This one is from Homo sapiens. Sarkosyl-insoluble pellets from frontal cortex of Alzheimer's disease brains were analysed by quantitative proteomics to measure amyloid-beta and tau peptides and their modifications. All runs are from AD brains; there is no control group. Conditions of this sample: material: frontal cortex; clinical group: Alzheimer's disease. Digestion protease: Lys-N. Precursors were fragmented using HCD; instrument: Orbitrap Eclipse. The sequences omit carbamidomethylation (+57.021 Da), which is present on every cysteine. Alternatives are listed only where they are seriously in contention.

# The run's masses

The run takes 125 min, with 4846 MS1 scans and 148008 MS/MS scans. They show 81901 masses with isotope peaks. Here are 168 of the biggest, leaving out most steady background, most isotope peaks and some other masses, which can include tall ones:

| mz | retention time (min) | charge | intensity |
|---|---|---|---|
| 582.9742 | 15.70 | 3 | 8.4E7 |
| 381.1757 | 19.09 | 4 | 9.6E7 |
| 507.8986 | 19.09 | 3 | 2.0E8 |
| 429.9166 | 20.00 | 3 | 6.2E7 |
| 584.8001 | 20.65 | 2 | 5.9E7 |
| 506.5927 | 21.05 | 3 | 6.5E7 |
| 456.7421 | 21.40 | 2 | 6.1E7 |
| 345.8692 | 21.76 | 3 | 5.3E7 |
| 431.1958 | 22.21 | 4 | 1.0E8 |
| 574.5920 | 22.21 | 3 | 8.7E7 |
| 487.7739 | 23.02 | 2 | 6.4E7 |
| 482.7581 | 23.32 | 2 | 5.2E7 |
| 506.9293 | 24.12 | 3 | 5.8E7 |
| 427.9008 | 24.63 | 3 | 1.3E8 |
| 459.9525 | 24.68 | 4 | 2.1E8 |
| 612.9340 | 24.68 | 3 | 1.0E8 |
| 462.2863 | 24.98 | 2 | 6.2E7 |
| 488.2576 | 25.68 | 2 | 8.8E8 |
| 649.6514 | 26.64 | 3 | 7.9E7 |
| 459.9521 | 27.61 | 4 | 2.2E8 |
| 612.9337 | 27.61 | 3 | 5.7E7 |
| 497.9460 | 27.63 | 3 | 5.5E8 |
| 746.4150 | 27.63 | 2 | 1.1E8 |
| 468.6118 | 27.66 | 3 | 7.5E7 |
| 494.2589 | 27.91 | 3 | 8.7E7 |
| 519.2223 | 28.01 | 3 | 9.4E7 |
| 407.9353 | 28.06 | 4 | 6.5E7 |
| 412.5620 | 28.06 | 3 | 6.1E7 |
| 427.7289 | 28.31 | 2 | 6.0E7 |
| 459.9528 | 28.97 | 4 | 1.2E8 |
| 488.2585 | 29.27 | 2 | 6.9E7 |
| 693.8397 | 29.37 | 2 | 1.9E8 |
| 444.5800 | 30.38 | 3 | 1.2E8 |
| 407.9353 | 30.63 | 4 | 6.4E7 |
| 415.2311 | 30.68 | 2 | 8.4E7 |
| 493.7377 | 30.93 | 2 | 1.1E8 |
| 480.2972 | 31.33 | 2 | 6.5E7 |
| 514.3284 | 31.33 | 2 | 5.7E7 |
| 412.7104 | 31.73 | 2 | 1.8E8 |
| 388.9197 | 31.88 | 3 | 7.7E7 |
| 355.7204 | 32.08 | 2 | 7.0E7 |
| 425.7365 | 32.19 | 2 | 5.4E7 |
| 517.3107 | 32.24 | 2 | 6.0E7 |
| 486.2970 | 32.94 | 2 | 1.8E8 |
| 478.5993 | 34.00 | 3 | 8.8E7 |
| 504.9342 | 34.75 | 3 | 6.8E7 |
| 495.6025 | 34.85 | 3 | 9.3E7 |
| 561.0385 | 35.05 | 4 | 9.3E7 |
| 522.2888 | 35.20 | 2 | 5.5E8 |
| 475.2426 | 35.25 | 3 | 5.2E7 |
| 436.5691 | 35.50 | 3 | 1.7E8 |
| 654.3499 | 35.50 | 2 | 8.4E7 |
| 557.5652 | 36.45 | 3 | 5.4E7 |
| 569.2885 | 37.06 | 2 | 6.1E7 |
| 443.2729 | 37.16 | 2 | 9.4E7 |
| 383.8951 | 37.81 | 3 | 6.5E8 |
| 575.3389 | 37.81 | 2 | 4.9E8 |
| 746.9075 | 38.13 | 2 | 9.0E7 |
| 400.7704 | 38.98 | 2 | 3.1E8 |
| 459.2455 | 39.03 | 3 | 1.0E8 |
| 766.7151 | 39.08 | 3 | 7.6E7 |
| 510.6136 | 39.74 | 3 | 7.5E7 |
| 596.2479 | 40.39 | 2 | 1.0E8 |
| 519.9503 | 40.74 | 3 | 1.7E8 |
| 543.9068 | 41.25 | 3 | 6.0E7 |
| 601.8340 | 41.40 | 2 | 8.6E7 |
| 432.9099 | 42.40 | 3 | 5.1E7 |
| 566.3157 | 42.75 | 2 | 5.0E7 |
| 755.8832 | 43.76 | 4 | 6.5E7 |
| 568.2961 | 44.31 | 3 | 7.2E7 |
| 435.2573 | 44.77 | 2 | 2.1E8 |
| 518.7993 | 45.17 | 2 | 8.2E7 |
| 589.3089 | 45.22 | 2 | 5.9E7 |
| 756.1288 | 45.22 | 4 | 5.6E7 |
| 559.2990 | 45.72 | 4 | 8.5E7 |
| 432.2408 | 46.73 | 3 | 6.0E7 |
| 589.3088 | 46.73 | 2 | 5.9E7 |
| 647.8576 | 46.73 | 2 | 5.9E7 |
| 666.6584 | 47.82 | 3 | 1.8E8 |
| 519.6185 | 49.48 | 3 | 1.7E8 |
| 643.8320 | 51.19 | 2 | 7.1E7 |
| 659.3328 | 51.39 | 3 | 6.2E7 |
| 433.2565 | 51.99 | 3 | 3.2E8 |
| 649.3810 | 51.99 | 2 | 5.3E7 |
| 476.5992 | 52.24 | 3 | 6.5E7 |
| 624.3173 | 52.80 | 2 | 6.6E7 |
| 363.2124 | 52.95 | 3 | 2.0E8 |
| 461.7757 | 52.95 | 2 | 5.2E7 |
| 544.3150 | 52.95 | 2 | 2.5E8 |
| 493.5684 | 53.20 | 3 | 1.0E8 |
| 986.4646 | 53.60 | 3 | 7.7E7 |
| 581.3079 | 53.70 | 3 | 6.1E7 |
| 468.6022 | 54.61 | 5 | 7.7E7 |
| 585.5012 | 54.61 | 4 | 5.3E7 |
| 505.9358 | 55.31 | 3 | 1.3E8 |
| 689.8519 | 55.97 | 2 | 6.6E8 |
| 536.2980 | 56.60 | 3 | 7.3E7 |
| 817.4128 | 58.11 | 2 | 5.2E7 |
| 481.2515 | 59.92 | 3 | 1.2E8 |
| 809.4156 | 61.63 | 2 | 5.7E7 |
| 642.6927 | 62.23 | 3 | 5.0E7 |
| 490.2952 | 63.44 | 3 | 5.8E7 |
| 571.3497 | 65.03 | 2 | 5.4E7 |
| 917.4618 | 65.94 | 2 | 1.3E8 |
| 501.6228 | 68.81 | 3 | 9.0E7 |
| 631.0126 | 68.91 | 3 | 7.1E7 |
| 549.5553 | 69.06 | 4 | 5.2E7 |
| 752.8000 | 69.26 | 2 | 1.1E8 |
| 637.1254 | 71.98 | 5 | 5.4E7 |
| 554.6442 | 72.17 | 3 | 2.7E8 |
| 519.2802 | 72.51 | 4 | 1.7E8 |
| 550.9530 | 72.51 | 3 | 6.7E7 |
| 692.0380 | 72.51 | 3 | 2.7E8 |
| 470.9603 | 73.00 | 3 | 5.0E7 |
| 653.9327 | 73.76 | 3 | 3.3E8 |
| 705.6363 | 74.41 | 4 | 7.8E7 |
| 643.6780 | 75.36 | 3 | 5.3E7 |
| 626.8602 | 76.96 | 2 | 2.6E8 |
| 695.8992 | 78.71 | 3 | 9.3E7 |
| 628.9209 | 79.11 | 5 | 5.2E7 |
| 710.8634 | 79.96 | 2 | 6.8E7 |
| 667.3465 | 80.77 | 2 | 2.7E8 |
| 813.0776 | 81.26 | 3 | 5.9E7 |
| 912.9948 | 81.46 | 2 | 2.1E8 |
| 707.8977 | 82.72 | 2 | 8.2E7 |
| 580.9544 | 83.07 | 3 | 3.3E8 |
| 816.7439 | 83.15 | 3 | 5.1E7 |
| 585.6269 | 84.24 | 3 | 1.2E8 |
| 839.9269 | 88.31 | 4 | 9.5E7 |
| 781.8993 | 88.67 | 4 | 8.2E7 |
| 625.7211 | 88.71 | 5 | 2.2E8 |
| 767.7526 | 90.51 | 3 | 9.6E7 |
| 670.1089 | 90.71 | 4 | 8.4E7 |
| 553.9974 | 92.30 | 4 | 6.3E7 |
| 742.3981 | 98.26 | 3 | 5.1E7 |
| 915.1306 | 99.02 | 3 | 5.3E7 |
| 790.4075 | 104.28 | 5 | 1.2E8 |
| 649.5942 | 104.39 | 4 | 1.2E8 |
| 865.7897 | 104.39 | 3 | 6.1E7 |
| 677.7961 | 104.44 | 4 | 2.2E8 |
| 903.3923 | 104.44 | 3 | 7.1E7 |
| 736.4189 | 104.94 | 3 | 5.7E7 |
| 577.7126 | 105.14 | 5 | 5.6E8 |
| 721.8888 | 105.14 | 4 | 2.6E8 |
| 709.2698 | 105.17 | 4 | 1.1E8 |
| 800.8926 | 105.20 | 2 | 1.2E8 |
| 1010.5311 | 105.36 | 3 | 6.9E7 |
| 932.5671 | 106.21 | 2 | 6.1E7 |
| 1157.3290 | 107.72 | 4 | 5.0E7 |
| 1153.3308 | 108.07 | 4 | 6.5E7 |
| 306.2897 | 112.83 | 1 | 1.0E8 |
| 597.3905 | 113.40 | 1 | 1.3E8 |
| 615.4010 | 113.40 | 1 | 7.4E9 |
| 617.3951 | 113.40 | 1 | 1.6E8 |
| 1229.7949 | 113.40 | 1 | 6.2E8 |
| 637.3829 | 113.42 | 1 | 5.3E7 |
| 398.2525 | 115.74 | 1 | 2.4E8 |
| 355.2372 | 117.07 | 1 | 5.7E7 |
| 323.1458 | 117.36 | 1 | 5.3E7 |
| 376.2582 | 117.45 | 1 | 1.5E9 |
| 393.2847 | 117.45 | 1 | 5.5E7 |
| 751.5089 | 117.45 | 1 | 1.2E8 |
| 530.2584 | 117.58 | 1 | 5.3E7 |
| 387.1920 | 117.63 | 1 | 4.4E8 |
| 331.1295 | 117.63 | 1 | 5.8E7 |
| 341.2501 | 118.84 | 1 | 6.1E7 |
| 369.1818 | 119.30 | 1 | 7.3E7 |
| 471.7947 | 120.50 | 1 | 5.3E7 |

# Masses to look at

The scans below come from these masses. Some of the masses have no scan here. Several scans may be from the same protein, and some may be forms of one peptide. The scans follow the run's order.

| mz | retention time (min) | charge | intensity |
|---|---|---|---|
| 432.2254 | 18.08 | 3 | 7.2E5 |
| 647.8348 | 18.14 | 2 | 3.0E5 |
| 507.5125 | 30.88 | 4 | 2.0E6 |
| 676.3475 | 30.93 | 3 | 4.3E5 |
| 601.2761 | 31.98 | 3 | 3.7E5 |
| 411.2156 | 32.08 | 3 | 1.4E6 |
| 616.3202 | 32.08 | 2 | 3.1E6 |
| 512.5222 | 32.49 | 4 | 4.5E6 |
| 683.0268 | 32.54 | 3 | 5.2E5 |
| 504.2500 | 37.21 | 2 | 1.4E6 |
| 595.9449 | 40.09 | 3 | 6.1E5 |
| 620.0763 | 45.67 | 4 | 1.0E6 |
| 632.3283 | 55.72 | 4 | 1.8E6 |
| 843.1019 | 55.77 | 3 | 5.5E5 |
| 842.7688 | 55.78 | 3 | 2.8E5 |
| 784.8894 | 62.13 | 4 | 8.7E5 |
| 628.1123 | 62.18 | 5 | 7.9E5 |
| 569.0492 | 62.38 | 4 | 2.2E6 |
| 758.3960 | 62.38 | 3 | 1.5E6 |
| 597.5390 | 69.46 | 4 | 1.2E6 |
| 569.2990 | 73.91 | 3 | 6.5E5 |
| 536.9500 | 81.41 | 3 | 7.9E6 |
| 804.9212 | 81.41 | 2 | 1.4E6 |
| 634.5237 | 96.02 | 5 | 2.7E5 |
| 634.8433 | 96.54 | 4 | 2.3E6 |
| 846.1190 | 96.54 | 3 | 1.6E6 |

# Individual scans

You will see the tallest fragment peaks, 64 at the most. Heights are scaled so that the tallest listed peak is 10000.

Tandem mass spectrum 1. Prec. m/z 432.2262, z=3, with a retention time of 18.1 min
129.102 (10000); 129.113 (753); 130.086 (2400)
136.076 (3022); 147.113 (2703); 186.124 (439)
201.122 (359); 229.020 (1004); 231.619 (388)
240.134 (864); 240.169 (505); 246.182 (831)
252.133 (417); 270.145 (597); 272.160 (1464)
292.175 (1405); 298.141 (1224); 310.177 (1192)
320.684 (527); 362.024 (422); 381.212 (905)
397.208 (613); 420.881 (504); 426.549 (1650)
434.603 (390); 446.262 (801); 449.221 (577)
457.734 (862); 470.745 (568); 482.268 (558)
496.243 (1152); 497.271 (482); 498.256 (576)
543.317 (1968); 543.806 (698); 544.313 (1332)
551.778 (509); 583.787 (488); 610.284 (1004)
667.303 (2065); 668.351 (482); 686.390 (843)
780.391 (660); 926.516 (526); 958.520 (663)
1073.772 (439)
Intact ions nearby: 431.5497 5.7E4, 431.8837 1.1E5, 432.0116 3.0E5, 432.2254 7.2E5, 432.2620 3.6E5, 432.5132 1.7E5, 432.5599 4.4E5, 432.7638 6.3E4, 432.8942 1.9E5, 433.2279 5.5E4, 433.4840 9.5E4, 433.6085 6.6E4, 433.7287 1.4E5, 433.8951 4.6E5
Assignments:
- 147.11: y1 +K
- 310.18: y2 +Y
- 381.21: y3 +A
- 496.24: y4 +D
- 610.28: y5 +N
- 667.30: y6 +G
- 780.39: y7 +L
- 583.79: y10++ +EKE
- 457.73: b8++
- 129.10: y1-H2O
- 130.09: y1-NH3
- 240.13: b2-H2O
- 497.27: b4-H2O
- 498.26: b4-NH3
- 449.22: b8-NH3++
- 426.55: p-NH3+++
- 136.08: imm. Y
Potential peptides:
  KEKELGNDAYK [99%]

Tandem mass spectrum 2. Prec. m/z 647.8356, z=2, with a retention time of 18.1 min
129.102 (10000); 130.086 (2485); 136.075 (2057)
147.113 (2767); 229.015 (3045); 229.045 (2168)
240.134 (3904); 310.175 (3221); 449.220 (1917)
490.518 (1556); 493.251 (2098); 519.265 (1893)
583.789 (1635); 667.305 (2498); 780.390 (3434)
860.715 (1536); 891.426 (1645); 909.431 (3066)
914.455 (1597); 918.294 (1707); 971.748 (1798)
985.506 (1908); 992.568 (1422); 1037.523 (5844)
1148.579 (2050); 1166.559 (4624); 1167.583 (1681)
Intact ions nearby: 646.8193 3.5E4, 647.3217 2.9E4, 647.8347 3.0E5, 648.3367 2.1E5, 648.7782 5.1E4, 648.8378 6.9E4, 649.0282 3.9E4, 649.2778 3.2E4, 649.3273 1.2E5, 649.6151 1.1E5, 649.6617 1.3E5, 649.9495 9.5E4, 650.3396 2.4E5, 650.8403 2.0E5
Same neutral mass as scan 1, at another charge and at about the same time. Shared peaks include that scan's y1, y2, y6, y7 and y10++.
Assignments:
- 147.11: y1 +K
- 310.18: y2 +Y
- 667.31: y6
- 780.39: y7 +L
- 909.43: y8 +E
- 1037.52: y9 +K
- 519.27: y9++
- 1166.56: y10 +E
- 583.79: y10++
- 914.46: b8
- 985.51: b9 +A
- 493.25: b9++
- 129.10: y1-H2O
- 130.09: y1-NH3
- 891.43: y8-H2O
- 240.13: b2-H2O
- 449.22: b8-NH3++
- 136.08: imm. Y
Potential peptides:
  KEKELGNDAYK [99%]

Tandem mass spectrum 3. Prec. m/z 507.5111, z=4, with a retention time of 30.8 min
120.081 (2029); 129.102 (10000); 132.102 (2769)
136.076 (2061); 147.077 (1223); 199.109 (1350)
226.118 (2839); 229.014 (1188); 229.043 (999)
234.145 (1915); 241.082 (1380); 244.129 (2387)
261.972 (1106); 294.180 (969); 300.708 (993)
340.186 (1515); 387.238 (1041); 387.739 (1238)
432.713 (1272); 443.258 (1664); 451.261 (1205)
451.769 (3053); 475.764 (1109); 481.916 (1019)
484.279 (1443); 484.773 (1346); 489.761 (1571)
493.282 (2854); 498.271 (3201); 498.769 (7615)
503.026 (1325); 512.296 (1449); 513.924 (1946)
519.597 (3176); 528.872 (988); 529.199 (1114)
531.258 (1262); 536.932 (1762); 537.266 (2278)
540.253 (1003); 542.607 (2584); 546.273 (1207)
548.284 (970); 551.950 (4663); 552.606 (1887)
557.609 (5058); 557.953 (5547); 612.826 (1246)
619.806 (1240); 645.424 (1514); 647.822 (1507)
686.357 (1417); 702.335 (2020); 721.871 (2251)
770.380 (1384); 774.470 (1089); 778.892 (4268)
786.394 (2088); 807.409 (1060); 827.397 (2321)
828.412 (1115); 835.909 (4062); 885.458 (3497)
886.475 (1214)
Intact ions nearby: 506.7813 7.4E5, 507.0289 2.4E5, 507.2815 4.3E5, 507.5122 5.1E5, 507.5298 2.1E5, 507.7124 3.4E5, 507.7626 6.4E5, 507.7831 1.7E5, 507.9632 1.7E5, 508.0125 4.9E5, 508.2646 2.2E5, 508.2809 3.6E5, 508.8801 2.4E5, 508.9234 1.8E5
Assignments:
- 132.10: y1 +L
- 807.41: b6
- 432.71: b7++ +G
- 686.36: b11++
- 721.87: b12++ +A
- 778.89: b13++ +N
- 519.60: b13+++
- 835.91: b14++ +N
- 557.61: b14+++
- 340.19: y3-NH3
- 612.83: b10-H2O++
- 770.38: b13-NH3++
- 827.40: b14-NH3++
- 136.08: imm. Y
Potential peptides:
  KRTYEEGLKHEANNPQL [90%]

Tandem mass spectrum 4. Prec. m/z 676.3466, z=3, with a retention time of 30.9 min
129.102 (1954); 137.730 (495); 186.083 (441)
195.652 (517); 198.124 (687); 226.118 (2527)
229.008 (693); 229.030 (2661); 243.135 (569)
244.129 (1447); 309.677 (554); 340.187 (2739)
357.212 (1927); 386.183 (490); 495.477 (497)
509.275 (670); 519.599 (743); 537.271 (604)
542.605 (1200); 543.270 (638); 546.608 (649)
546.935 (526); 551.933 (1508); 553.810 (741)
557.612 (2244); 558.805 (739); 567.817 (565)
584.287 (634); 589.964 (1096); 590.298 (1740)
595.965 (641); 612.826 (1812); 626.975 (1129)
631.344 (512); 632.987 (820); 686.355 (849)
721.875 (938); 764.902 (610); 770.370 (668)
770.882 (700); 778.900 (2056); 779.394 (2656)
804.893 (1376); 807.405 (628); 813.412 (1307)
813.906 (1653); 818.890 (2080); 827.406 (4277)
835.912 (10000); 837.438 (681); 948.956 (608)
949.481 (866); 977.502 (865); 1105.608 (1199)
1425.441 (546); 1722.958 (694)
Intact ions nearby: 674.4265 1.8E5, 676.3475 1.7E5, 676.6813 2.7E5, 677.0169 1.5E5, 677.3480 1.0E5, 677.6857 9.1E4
Same neutral mass as scan 3, at another charge and at about the same time. The peaks in common include scan 3's b6, b11++, b12++, b13++ and b14++.
Assignments:
- 357.21: y3 +PQL
- 807.41: b6
- 977.50: b8 +GL
- 1105.61: b9 +K
- 686.36: b11++ +HE
- 721.88: b12++ +A
- 778.90: b13++ +N
- 835.91: b14++ +N
- 243.14: y2-NH3
- 340.19: y3-NH3
- 612.83: b10-H2O++
- 770.37: b13-NH3++
- 827.41: b14-NH3++
- 779.39: b13++ iso1
Potential peptides:
  KRTYEEGLKHEANNPQL [90%]

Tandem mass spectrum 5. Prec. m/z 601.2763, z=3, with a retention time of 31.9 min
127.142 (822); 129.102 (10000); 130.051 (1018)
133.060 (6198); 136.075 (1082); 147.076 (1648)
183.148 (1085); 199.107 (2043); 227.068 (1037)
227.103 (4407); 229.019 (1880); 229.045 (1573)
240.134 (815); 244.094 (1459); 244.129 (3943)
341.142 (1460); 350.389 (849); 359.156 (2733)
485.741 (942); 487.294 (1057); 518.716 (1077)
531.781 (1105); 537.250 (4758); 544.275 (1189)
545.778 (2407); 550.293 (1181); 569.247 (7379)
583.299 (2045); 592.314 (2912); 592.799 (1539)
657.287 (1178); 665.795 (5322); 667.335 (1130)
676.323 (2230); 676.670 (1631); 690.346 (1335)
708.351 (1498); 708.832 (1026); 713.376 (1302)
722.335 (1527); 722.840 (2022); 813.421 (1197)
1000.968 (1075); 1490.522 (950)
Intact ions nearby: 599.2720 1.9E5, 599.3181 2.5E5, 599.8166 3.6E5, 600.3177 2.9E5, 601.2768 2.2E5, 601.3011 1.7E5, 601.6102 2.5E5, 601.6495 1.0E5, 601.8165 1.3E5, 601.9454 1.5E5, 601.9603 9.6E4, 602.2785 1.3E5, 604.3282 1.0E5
Assignments:
- 133.06: y1 +N
- 359.16: y3 +PE
- 713.38: b6
- 665.80: b11++
- 722.34: b12++ +L
- 244.09: y2-H2O
- 341.14: y3-H2O
- 240.13: b2-H2O
- 657.29: b11-NH3++
- 722.84: b12++ iso1
Potential peptides:
  KETKPEPM(ox)EEDLPEN [90%]

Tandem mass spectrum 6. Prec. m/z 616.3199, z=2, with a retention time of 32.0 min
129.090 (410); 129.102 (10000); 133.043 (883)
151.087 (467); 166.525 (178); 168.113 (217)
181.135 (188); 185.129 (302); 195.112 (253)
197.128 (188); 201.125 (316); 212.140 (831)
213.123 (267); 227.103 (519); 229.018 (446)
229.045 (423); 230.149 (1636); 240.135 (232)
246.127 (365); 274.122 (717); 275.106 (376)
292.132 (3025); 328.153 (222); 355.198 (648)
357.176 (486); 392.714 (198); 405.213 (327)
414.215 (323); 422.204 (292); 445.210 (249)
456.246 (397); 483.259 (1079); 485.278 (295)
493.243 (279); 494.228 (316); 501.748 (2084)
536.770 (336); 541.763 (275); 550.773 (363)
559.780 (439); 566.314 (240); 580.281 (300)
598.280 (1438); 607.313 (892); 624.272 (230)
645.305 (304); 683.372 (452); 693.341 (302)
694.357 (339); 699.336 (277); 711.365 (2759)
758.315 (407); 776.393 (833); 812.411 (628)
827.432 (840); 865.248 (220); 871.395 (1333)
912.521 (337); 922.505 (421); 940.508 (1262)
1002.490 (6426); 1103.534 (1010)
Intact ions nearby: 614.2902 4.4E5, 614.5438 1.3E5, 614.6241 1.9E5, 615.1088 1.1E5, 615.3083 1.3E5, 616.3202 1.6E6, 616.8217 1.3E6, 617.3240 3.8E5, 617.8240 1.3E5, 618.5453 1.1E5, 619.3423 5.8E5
Assignments:
- 292.13: y2 +CL
- 405.21: y3 +I
- 776.39: y6 +KQD
- 1002.49: y8 +PE
- 501.75: y8++
- 1103.53: y9 +T
- 230.15: b2 +KT
- 456.25: b4 +PE
- 827.43: b7 +KQD
- 414.22: b7++
- 940.51: b8 +I
- 550.77: b9++ +C
- 274.12: y2-H2O
- 212.14: b2-H2O
- 213.12: b2-NH3
- 922.51: b8-H2O
- 541.76: b9-H2O++
- 607.31: p-H2O++
- 227.10: PE internal
- 355.20: PEK internal
- 357.18: QDI internal
- 598.28: PEKQD internal
- 711.37: PEKQDI internal
- 133.04: imm. C(cam)
Potential peptides:
  KTPEKQDICL [99%]

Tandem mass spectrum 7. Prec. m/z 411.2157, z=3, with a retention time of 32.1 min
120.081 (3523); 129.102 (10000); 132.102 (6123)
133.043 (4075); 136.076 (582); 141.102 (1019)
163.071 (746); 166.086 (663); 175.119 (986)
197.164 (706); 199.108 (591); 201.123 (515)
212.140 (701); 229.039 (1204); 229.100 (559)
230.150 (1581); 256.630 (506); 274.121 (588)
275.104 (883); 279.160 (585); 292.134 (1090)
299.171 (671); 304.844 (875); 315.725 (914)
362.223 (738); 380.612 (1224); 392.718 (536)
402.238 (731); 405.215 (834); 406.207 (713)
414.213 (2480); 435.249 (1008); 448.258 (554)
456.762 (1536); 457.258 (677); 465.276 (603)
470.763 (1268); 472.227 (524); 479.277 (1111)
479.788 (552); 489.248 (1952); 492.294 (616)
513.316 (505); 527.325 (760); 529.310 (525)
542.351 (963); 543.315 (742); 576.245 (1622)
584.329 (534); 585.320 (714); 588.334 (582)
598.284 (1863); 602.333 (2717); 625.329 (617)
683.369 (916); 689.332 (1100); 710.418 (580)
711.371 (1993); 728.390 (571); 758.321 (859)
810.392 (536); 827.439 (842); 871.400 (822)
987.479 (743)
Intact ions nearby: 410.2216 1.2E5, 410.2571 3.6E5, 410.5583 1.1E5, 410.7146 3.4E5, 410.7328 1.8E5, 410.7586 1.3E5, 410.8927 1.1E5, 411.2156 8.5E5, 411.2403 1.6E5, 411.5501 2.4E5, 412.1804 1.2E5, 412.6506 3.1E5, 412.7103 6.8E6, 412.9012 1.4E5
Same neutral mass as scan 6, in a different charge state and at about the same time. Shared peaks include scan 6's b2, b7, b7++, y2 and y3.
Assignments:
- 132.10: y1 +L
- 292.13: y2 +C
- 405.22: y3 +I
- 230.15: b2 +KT
- 584.33: b5 +PEK
- 827.44: b7 +QD
- 414.21: b7++
- 470.76: b8++ +I
- 274.12: y2-H2O
- 212.14: b2-H2O
- 810.39: b7-NH3
- 598.28: PEKQD internal
- 711.37: PEKQDI internal
- 133.04: imm. C(cam)
Potential peptides:
  KTPEKQDICL [99%]

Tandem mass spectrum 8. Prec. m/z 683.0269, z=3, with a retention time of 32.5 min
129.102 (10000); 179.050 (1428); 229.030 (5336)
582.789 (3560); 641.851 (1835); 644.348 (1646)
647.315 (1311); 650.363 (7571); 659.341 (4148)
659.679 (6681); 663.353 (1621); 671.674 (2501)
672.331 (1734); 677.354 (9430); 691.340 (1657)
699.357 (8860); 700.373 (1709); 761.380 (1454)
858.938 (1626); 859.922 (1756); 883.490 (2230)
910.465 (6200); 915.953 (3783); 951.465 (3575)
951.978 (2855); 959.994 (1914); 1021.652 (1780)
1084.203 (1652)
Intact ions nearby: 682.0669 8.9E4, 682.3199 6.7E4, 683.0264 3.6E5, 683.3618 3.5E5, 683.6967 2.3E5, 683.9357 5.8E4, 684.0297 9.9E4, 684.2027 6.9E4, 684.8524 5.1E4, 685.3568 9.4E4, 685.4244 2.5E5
Assignments:
- 650.36: y5
- 582.79: y9++
- 647.32: y10++ +E
- 959.99: y16++
- 883.49: b8
- 641.85: b11++ +NRE
- 699.36: b12++ +D
- 858.94: b14++ +YR
- 915.95: y15-NH3++
- 951.47: y16-NH3++
- 677.35: p-NH3+++
Potential peptides:
  KAIEVGRENREDYRQIA [90%]

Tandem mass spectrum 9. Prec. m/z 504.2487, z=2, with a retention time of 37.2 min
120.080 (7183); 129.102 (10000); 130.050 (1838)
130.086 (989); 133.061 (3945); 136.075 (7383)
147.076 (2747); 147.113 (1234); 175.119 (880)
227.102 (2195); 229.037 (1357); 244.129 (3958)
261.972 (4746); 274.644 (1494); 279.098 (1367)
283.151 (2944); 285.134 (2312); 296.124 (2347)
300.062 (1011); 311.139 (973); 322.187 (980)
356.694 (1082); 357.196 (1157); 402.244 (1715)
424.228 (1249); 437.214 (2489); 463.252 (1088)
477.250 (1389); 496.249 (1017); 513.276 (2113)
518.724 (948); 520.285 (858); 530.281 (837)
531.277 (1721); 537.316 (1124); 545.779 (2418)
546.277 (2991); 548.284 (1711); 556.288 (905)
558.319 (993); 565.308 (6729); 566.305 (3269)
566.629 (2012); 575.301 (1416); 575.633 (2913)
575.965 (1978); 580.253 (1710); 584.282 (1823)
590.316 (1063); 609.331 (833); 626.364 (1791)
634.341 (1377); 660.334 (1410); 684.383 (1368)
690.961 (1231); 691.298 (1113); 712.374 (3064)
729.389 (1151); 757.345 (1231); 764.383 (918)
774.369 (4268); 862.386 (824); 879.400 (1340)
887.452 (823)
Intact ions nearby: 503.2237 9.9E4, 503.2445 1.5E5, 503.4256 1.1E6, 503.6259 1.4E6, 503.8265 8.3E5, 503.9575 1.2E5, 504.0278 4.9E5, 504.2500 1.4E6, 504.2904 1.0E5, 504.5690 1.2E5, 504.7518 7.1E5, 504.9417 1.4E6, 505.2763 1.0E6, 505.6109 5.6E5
Assignments:
- 133.06: y1 +N
- 296.12: y2 +Y
- 580.25: y4 +HF
- 879.40: y7 +DAI
- 244.13: b2 +KD
- 565.31: b5 +AIH
- 712.37: b6 +F
- 356.69: b6++
- 279.10: y2-NH3
- 227.10: b2-NH3
- 548.28: b5-NH3
- 274.64: b5-NH3++
- 537.32: a5
- 684.38: a6
- 322.19: AIH internal
- 437.21: DAIH internal
- 120.08: imm. F
- 136.08: imm. Y
Potential peptides:
  KDAIHFYN [99%]
Further peaks fit a co-eluting peptide: KQQQLLNEENLR/3 at m/z 504.94, with y1 175.12, y3 402.24, b4 513.28, b5 626.36, y5 660.33, y6 774.37

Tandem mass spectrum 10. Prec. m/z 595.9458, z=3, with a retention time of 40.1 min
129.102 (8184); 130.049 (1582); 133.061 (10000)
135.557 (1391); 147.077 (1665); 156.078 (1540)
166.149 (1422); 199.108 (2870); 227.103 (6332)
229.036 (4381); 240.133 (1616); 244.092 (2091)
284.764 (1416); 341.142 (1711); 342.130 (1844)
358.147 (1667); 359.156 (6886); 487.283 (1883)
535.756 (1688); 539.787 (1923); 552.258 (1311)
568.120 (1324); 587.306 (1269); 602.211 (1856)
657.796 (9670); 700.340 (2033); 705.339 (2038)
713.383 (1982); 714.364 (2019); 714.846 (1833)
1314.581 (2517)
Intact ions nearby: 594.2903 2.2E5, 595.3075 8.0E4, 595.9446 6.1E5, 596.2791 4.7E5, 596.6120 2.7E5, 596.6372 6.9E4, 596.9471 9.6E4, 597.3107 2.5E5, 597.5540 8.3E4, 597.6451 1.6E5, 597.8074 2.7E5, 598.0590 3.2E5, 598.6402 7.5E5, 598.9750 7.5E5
Against scan 5, this peptide measures about 15.99 Da lighter. Shared peaks include scan 5's b6, y1 and y3. Shifted by that mass, divided by the ion's charge: that scan's b11++ to 657.80.
Assignments:
- 133.06: y1 +N
- 359.16: y3 +PE
- 487.28: b4
- 713.38: b6 +PE
- 535.76: b9++ +PME
- 1314.58: b11 +ED
- 657.80: b11++
- 244.09: y2-H2O
- 341.14: y3-H2O
- 342.13: y3-NH3
- 240.13: b2-H2O
- 705.34: b12-H2O++
- 199.11: PE-CO internal
- 227.10: PE internal
- 602.21: PMEED internal
Potential peptides:
  KETKPEPMEEDLPEN [90%]

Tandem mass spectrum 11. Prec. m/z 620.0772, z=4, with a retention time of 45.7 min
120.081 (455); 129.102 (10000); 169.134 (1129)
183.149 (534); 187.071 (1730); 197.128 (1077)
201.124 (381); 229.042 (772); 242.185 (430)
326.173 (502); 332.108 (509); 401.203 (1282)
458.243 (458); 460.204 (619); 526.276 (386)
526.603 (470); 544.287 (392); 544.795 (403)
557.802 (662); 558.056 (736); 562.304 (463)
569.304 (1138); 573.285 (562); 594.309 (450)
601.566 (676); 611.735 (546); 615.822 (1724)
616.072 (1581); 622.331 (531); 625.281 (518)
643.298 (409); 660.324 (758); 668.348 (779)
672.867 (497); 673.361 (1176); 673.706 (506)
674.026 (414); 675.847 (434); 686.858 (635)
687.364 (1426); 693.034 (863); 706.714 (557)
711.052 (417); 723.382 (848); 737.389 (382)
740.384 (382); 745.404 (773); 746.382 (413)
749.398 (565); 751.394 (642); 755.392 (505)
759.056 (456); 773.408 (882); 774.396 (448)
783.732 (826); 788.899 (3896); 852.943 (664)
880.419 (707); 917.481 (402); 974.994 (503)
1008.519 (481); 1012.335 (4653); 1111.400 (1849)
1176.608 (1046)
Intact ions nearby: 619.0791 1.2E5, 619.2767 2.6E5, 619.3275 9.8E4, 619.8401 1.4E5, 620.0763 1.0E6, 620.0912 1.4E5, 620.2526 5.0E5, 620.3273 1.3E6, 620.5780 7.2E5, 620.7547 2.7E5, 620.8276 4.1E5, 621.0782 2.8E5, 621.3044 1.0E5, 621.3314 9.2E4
Assignments:
- 401.20: y4
- 569.30: y6 +PA
- 675.85: y13++
- 740.38: y14++ +E
- 788.90: y15++ +P
- 526.28: y15+++
- 852.94: y16++ +K
- 673.36: y19+++ +ISI
- 745.40: y21+++ +TD
- 783.73: y22+++ +D
- 460.20: b4
- 573.29: b5 +I
- 660.32: b6 +S
- 773.41: b7 +I
- 594.31: b16+++
- 693.03: b19+++ +KPA
- 187.07: y2-H2O
- 1176.61: y11-H2O
- 643.30: b6-NH3
- 755.39: b7-H2O
- 615.82: p-NH3++++
- 326.17: PVE internal
- 332.11: DTD internal
- 616.07: p-NH3++++ iso1
Potential peptides:
  KDTDISIKPEGVREPDKPAPVEG [99%]

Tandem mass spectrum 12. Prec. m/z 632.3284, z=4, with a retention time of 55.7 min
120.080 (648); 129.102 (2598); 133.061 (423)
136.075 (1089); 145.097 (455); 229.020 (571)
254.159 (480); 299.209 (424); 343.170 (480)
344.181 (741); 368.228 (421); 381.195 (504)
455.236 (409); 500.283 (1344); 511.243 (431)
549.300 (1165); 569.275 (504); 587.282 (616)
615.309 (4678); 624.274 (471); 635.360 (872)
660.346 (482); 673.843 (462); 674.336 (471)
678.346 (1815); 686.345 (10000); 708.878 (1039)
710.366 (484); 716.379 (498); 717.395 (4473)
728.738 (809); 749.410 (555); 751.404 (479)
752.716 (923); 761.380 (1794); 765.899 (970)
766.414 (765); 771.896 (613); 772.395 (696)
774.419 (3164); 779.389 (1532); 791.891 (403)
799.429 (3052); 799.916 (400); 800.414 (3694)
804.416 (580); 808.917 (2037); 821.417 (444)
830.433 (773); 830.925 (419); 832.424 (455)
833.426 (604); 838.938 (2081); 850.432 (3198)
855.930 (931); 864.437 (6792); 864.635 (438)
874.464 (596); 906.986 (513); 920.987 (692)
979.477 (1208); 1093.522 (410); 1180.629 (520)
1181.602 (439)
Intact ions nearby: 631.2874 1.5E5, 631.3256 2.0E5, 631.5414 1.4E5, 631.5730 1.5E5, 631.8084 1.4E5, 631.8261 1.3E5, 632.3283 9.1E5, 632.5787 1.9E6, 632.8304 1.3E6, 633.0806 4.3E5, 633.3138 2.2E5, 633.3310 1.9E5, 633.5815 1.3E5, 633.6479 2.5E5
Assignments:
- 344.18: y3 +PEV
- 500.28: y4 +R
- 615.31: y5 +D
- 686.35: y6 +A
- 799.43: y7 +L
- 1180.63: y11
- 717.40: y13++ +PR
- 774.42: y14++ +N
- 838.94: y15++ +E
- 874.46: y16++ +A
- 299.21: b3 +KGL
- 549.30: b5 +SY
- 678.35: b6 +E
- 779.39: b7 +T
- 850.43: b8 +A
- 979.48: b9 +E
- 1093.52: b10 +N
- 673.84: b12++ +PR
- 771.90: b14++ +PV
- 800.41: b15++ +G
- 864.44: b16++ +Q
- 920.99: b17++ +L
- 455.24: y8-H2O++
- 708.88: y13-NH3++
- 765.90: y14-NH3++
- 830.43: y15-NH3++
- 368.23: b4-H2O
- 660.35: b6-H2O
- 761.38: b7-H2O
- 381.20: b7-H2O++
- 832.42: b8-H2O
- 587.28: b11-NH3++
- 791.89: b15-NH3++
- 855.93: b16-NH3++
- 254.16: PR internal
- 343.17: ADR internal
- 635.36: PRPVGQ internal
- 136.08: imm. Y
- 772.40: b14++ iso1
Potential peptides:
  KGLSYETAENPRPVGQLADRPEV [99%]

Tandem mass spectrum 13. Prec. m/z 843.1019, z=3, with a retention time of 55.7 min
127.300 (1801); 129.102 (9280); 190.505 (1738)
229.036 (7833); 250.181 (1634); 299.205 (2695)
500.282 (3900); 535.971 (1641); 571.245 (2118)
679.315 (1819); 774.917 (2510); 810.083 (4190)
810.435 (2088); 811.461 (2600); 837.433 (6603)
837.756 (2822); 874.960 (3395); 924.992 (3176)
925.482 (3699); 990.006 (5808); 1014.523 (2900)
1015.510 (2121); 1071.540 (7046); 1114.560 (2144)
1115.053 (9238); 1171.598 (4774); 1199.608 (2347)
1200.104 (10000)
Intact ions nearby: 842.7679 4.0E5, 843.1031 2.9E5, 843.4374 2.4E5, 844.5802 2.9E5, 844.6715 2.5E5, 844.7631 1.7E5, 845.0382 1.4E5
Assignments:
- 500.28: y4
- 774.92: y14++
- 874.96: y16++ +AE
- 925.48: y17++ +T
- 990.01: y18++ +E
- 1071.54: y19++ +Y
- 1115.05: y20++ +S
- 1171.60: y21++ +L
- 1200.10: y22++ +G
- 299.21: b3 +KGL
- 1014.52: b19++
- 837.43: p-NH3+++
Potential peptides:
  KGLSYETAENPRPVGQ(deam)LADRPEV [40%]
  KGLSYETAEN(deam)PRPVGQLADRPEV [25%]
Same sequence; the site is what is uncertain.

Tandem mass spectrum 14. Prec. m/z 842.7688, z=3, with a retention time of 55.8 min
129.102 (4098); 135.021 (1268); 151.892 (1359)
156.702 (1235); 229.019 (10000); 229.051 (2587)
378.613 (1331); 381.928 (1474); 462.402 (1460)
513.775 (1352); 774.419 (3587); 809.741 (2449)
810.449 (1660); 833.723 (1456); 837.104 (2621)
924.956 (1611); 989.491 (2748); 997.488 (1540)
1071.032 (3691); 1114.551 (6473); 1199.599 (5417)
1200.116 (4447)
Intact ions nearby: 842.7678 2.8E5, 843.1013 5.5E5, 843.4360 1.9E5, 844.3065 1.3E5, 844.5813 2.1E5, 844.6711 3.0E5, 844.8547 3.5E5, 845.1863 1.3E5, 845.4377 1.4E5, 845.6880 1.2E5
Assignments:
- 774.42: y14++
- 989.49: y18++
- 1071.03: y19++ +Y
- 1114.55: y20++ +S
- 1199.60: y22++ +GL
- 837.10: p-NH3+++
Potential peptides:
  KGLSYETAENPRPVGQLADRPEV [60%]

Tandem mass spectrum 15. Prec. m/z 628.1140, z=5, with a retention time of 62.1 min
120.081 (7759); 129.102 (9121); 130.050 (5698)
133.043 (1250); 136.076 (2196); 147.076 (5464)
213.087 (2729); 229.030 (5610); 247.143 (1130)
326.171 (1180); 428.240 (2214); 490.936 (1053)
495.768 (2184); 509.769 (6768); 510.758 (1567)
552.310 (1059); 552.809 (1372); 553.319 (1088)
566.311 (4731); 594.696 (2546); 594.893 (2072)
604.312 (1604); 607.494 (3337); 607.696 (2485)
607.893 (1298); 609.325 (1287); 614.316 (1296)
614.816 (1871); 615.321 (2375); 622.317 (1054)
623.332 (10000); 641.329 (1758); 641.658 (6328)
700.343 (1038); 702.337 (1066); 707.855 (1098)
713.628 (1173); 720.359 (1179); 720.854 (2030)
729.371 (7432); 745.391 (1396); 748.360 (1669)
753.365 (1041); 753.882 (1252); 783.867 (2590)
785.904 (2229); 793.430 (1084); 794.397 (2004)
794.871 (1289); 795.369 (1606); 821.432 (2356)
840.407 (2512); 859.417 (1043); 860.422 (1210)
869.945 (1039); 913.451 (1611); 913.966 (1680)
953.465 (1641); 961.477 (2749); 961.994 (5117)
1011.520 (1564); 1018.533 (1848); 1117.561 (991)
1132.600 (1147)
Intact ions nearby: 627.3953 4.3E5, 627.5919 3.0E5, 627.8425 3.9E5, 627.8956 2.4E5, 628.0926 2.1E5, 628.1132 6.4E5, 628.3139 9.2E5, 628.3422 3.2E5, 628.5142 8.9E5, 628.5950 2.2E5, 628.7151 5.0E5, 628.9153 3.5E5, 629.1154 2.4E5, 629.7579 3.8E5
Assignments:
- 147.08: y1 +Q
- 783.87: y13++
- 840.41: y14++ +L
- 428.24: b7++
- 1018.53: b8 +Y
- 509.77: b8++
- 566.31: b9++ +I
- 623.33: b10++ +N
- 729.37: b12++ +PD
- 785.90: b13++ +L
- 821.43: b14++ +A
- 130.05: y1-NH3
- 614.82: b10-NH3++
- 720.36: b12-H2O++
- 720.85: b12-NH3++
- 213.09: PD internal
- 326.17: PDL internal
- 120.08: imm. F
- 133.04: imm. C(cam)
- 136.08: imm. Y
- 615.32: b10-NH3++ iso1
Potential peptides:
  KEQERLAYINPDLALEEKNKGNECFQ [90%]

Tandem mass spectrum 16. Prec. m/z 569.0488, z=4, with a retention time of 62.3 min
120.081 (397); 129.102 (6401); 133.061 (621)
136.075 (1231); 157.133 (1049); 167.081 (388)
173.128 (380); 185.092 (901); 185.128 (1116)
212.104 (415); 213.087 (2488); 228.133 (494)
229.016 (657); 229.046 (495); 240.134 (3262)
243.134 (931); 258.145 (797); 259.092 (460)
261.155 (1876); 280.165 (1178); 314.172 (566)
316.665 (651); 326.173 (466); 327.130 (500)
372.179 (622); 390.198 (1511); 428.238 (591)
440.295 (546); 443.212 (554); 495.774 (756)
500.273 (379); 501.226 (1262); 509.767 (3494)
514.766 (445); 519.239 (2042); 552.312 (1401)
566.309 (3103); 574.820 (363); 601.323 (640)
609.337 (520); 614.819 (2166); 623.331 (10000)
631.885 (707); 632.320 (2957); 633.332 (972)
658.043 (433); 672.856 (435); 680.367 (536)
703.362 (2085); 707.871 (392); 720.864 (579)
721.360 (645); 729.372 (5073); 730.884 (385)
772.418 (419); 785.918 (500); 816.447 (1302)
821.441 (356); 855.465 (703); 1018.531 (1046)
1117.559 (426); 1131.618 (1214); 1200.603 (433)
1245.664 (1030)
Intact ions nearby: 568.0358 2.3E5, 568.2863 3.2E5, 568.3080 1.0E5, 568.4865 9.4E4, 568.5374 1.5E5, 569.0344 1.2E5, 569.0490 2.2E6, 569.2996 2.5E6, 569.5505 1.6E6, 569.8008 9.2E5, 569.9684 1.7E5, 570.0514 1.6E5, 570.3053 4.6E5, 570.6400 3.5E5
Compared with scan 15, the neutral mass is about 863.37 Da lighter. Shared peaks include scan 15's b7++, b8, b8++, b9++, b10++, b12++, b13++ and b14++.
Assignments:
- 133.06: y1 +N
- 261.16: y2 +K
- 390.20: y3 +E
- 519.24: y4 +E
- 632.32: y5 +L
- 316.67: y5++
- 703.36: y6 +A
- 816.45: y7 +L
- 514.77: y9++ +PD
- 258.15: b2 +KE
- 855.47: b7
- 428.24: b7++
- 1018.53: b8 +Y
- 509.77: b8++
- 1131.62: b9 +I
- 566.31: b9++
- 1245.66: b10 +N
- 623.33: b10++
- 729.37: b12++ +PD
- 785.92: b13++ +L
- 821.44: b14++ +A
- 501.23: y4-H2O
- 240.13: b2-H2O
- 185.09: b3-NH3++
- 614.82: b10-NH3++
- 720.86: b12-NH3++
- 157.13: LA-CO internal
- 185.13: LA internal
- 212.10: NP internal
- 213.09: PD internal
- 228.13: IN internal
- 243.13: LE internal
- 259.09: EE internal
- 314.17: ALE internal
- 326.17: PDL internal
- 327.13: NPD internal
- 372.18: LEE internal
- 443.21: ALEE internal
- 500.27: LEEK internal
- 136.08: imm. Y
- 721.36: b12-NH3++ iso1
Potential peptides:
  KEQERLAYINPDLALEEKN [99%]

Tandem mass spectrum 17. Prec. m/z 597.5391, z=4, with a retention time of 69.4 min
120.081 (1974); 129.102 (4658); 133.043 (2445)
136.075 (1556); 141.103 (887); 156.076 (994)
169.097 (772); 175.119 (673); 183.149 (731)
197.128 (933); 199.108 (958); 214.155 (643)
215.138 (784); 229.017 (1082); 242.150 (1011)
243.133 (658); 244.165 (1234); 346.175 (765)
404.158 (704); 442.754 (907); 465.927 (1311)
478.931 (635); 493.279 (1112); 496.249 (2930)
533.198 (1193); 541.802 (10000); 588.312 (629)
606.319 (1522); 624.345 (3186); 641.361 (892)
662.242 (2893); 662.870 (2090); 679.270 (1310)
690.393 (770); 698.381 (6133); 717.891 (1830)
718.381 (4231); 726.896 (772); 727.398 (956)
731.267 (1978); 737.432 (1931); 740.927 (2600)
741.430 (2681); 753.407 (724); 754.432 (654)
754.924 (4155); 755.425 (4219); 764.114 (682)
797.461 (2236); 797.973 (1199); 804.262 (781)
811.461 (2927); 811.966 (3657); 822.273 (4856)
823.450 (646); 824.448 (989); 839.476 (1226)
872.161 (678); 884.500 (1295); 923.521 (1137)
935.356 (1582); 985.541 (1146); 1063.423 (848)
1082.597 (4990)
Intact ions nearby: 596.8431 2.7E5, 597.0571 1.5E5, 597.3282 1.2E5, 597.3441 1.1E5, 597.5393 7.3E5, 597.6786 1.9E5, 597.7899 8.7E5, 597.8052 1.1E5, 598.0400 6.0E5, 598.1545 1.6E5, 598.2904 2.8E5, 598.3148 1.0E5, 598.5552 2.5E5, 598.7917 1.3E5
Assignments:
- 175.12: y1 +R
- 496.25: y4 +GYT
- 624.35: y5 +K
- 737.43: y6 +I
- 884.50: y7 +F
- 442.75: y7++
- 985.54: y8 +T
- 493.28: y8++
- 1082.60: y9 +P
- 541.80: y9++
- 606.32: y10++ +E
- 662.87: y11++ +L
- 726.90: y12++ +Q
- 404.16: b3 +KDC
- 533.20: b4 +E
- 662.24: b5 +E
- 822.27: b6 +C
- 935.36: b7 +I
- 1063.42: b8 +Q
- 717.89: y12-H2O++
- 718.38: y12-NH3++
- 804.26: b6-H2O
- 199.11: PT internal
- 214.16: IQ-CO internal
- 215.14: LE-CO internal
- 242.15: IQ internal
- 243.13: LE internal
- 346.18: PTF internal
- 120.08: imm. F
- 133.04: imm. C(cam)
- 136.08: imm. Y
- 727.40: y12++ iso1
Potential peptides:
  KDCEECIQLEPTFIKGYTR [99%]

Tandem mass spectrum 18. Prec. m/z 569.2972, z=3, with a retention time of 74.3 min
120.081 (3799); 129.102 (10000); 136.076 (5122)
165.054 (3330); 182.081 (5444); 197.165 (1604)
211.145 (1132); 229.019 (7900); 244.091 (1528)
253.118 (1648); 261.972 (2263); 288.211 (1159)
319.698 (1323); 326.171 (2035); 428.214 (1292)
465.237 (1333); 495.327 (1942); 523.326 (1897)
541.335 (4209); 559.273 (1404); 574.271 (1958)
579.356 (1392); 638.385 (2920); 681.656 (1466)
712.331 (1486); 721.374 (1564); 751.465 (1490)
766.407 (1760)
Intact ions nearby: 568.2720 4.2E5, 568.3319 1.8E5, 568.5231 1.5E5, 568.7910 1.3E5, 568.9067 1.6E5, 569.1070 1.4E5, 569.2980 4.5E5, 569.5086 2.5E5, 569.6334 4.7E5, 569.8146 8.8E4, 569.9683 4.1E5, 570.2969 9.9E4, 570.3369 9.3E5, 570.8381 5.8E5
Assignments:
- 182.08: y1 +Y
- 253.12: y2 +A
- 712.33: y6
- 541.34: b5
- 638.39: b6 +P
- 319.70: b6++
- 751.47: b7 +L
- 574.27: y10-H2O++
- 523.33: b5-H2O
- 326.17: DPL internal
- 136.08: imm. Y
Potential peptides:
  KILADPLDQMKAEAY [90%]

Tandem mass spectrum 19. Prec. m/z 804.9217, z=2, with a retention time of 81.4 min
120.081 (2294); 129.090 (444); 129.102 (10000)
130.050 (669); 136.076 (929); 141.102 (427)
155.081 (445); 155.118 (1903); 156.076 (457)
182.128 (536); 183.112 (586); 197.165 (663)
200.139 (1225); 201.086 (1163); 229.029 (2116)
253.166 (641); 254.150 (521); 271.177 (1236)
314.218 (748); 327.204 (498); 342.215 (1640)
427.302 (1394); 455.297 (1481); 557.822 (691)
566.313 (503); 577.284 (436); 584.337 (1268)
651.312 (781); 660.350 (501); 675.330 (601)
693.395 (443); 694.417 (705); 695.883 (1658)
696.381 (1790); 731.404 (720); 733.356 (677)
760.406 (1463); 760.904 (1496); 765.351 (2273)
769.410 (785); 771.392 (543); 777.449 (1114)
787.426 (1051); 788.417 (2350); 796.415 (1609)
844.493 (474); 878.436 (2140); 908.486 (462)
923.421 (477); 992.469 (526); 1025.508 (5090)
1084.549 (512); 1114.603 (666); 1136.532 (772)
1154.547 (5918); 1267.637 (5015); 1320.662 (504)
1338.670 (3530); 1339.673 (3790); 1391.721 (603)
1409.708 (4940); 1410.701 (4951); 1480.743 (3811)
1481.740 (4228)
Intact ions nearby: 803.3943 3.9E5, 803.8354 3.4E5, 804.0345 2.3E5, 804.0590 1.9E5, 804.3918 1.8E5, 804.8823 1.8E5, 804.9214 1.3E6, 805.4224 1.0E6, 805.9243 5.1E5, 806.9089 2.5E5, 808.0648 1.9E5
Assignments:
- 651.31: y5
- 765.35: y6 +N
- 878.44: y7 +L
- 1025.51: y8 +F
- 1154.55: y9 +E
- 1267.64: y10 +L
- 1338.67: y11 +A
- 1409.71: y12 +A
- 1480.74: y13 +A
- 200.14: b2 +KA
- 271.18: b3 +A
- 342.22: b4 +A
- 455.30: b5 +L
- 584.34: b6 +E
- 731.40: b7 +F
- 844.49: b8 +L
- 557.82: b10++ +NR
- 695.88: b12++ +FE
- 760.41: b13++ +E
- 201.09: y2-H2O
- 1136.53: y9-H2O
- 1320.66: y11-H2O
- 182.13: b2-H2O
- 183.11: b2-NH3
- 253.17: b3-H2O
- 254.15: b3-NH3
- 314.22: a4
- 427.30: a5
- 796.42: p-NH3++
- 327.20: AAAL internal
- 120.08: imm. F
- 696.38: b12++ iso1
- 760.90: b13++ iso1
- 1339.67: y11 iso1
- 1410.70: y12 iso1
- 1481.74: y13 iso1
Potential peptides:
  KAAALEFLNRFEEA [99%]

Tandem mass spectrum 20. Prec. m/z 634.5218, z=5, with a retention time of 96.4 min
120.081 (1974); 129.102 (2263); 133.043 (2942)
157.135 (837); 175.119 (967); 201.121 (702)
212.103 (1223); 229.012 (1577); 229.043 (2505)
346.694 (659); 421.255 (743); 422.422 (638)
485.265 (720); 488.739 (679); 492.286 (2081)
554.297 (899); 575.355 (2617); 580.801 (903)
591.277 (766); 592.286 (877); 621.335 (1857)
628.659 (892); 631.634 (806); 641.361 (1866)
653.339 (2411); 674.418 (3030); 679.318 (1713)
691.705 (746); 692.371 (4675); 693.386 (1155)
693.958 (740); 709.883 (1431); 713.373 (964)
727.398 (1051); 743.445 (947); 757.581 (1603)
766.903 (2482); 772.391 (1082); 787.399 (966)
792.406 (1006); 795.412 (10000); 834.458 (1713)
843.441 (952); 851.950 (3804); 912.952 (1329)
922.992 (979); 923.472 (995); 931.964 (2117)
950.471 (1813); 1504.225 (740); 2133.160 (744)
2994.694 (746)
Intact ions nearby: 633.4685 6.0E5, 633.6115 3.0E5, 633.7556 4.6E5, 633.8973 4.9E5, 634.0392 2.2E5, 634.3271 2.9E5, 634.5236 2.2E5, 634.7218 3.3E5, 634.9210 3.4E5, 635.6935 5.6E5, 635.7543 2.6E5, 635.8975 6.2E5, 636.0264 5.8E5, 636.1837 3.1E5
Assignments:
- 175.12: y1 +R
- 421.26: y3 +VF
- 492.29: y4 +A
- 621.34: y5 +E
- 692.37: y6 +A
- 346.69: y6++
- 653.34: y11++
- 709.88: y12++ +I
- 766.90: y13++ +N
- 795.41: y14++ +G
- 851.95: y15++ +L
- 931.96: y16++ +C
- 843.44: y15-NH3++
- 923.47: b17-H2O++
- 120.08: imm. F
- 133.04: imm. C(cam)
Potential peptides:
  MAEQ(deam)ATKSVLFVCLGNICRSPIAEAVFR [55%]
  MAEQATKSVLFVCLGNICRSPIAEAVFR via the M+1 peak [35%]
Deamidation and a 13C precursor both add about 1 Da.

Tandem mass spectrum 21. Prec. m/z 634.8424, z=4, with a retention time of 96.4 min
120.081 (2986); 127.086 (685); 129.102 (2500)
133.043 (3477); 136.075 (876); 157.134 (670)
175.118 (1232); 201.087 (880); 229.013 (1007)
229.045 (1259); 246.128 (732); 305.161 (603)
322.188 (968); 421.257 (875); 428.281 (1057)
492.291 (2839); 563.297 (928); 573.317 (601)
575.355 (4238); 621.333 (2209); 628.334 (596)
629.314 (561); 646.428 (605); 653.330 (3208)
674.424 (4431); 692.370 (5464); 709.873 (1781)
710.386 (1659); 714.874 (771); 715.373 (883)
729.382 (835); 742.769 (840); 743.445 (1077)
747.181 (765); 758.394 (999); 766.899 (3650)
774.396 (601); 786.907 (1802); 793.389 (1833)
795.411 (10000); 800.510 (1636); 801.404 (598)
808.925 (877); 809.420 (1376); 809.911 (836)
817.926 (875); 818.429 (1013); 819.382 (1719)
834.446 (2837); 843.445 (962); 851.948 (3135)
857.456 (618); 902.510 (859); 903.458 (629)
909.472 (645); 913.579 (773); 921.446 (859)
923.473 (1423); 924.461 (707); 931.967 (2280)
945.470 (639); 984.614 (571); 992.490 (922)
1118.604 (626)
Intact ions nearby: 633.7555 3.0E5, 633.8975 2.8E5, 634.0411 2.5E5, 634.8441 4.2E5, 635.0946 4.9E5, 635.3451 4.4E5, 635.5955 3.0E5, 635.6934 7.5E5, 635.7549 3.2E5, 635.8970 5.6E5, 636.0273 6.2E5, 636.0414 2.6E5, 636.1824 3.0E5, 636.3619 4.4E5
Assignments:
- 175.12: y1 +R
- 322.19: y2 +F
- 421.26: y3 +V
- 492.29: y4 +A
- 621.33: y5 +E
- 692.37: y6 +A
- 902.51: y8 +PI
- 573.32: y10++ +RS
- 653.33: y11++ +C
- 709.87: y12++ +I
- 766.90: y13++ +N
- 795.41: y14++ +G
- 851.95: y15++ +L
- 931.97: y16++ +C
- 428.28: b4
- 575.36: b5 +F
- 674.42: b6 +V
- 834.45: b7 +C
- 1118.60: b10 +LGN
- 817.93: b14++
- 305.16: y2-NH3
- 758.39: y13-NH3++
- 786.91: y14-NH3++
- 843.45: y15-NH3++
- 923.47: y16-NH3++
- 808.93: b14-H2O++
- 809.42: b14-NH3++
- 857.46: b15-H2O++
- 646.43: a6
- 201.09: AE internal
- 120.08: imm. F
- 133.04: imm. C(cam)
- 818.43: b14++ iso1
Potential peptides:
  KSVLFVCLGNICRSPIAEAVFR [99%]
Further peaks fit a co-eluting peptide: KILLANFLAQTEALM(ox)RG/3 at m/z 635.69, with y5 563.30, y7 793.39, b8 913.58, y8 921.45, b9 984.61

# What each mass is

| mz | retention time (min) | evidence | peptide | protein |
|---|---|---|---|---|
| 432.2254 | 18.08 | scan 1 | KEKELGNDAYK | STIP1 |
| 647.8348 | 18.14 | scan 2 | KEKELGNDAYK | STIP1 |
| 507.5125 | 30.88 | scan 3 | KRTYEEGLKHEANNPQL | STIP1 |
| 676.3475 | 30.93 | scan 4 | KRTYEEGLKHEANNPQL | STIP1 |
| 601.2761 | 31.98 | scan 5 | KETKPEPM(ox)EEDLPEN | STIP1 |
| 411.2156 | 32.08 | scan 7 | KTPEKQDICL | RTN1 |
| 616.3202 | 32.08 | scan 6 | KTPEKQDICL | RTN1 |
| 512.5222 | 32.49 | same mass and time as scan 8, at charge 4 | KAIEVGRENREDYRQIA | STIP1 |
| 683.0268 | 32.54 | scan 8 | KAIEVGRENREDYRQIA | STIP1 |
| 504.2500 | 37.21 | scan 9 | KDAIHFYN | STIP1 |
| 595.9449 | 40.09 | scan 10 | KETKPEPMEEDLPEN | STIP1 |
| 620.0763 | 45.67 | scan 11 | KDTDISIKPEGVREPDKPAPVEG | RTN1 |
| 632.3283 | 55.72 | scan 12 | KGLSYETAENPRPVGQLADRPEV | RTN1 |
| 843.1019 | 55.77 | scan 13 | KGLSYETAENPRPVGQ(deam)LADRPEV (only a guess) | RTN1, if the peptide is right |
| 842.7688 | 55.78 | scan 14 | KGLSYETAENPRPVGQLADRPEV (uncertain) | RTN1, if the peptide is right |
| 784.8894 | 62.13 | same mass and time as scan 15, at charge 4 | KEQERLAYINPDLALEEKNKGNECFQ | STIP1 |
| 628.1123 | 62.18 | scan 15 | KEQERLAYINPDLALEEKNKGNECFQ | STIP1 |
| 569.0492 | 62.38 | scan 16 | KEQERLAYINPDLALEEKN | STIP1 |
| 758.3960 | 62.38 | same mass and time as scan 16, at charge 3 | KEQERLAYINPDLALEEKN | STIP1 |
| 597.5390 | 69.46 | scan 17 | KDCEECIQLEPTFIKGYTR | STIP1 |
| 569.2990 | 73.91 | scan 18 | KILADPLDQMKAEAY | RTN1 |
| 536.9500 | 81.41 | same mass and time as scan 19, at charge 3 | KAAALEFLNRFEEA | STIP1 |
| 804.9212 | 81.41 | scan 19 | KAAALEFLNRFEEA | STIP1 |
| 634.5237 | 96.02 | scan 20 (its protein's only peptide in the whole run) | MAEQ(deam)ATKSVLFVCLGNICRSPIAEAVFR (uncertain) | ACP1 (rests on one peptide) |
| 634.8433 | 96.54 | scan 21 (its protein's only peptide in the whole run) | KSVLFVCLGNICRSPIAEAVFR | ACP1 (rests on one peptide) |
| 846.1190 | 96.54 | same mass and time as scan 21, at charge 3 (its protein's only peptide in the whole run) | KSVLFVCLGNICRSPIAEAVFR | ACP1 (rests on one peptide) |

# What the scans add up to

- Scans 1, 2, 3, 4, 5, 8, 9, 10, 15, 16, 17 and 19: 9 peptides of Stress-induced-phosphoprotein 1 (STIP1, P31948). These scans cover residues 78-108, 207-221, 227-237, 284-300, 317-324, 347-372 and 415-433 of its 543 residues.
- Scans 6, 7, 11, 12 and 18: 4 peptides of Reticulon-1 (RTN1, Q16799). These scans cover residues 180-194, 225-247, 299-308 and 364-386 of its 776 residues. Scans 13 and 14 may belong here too.
- Scans 20 and 21: 2 peptides of Low molecular weight phosphotyrosine protein phosphatase (ACP1, P24666). These scans cover residues 1-28 of its 158 residues.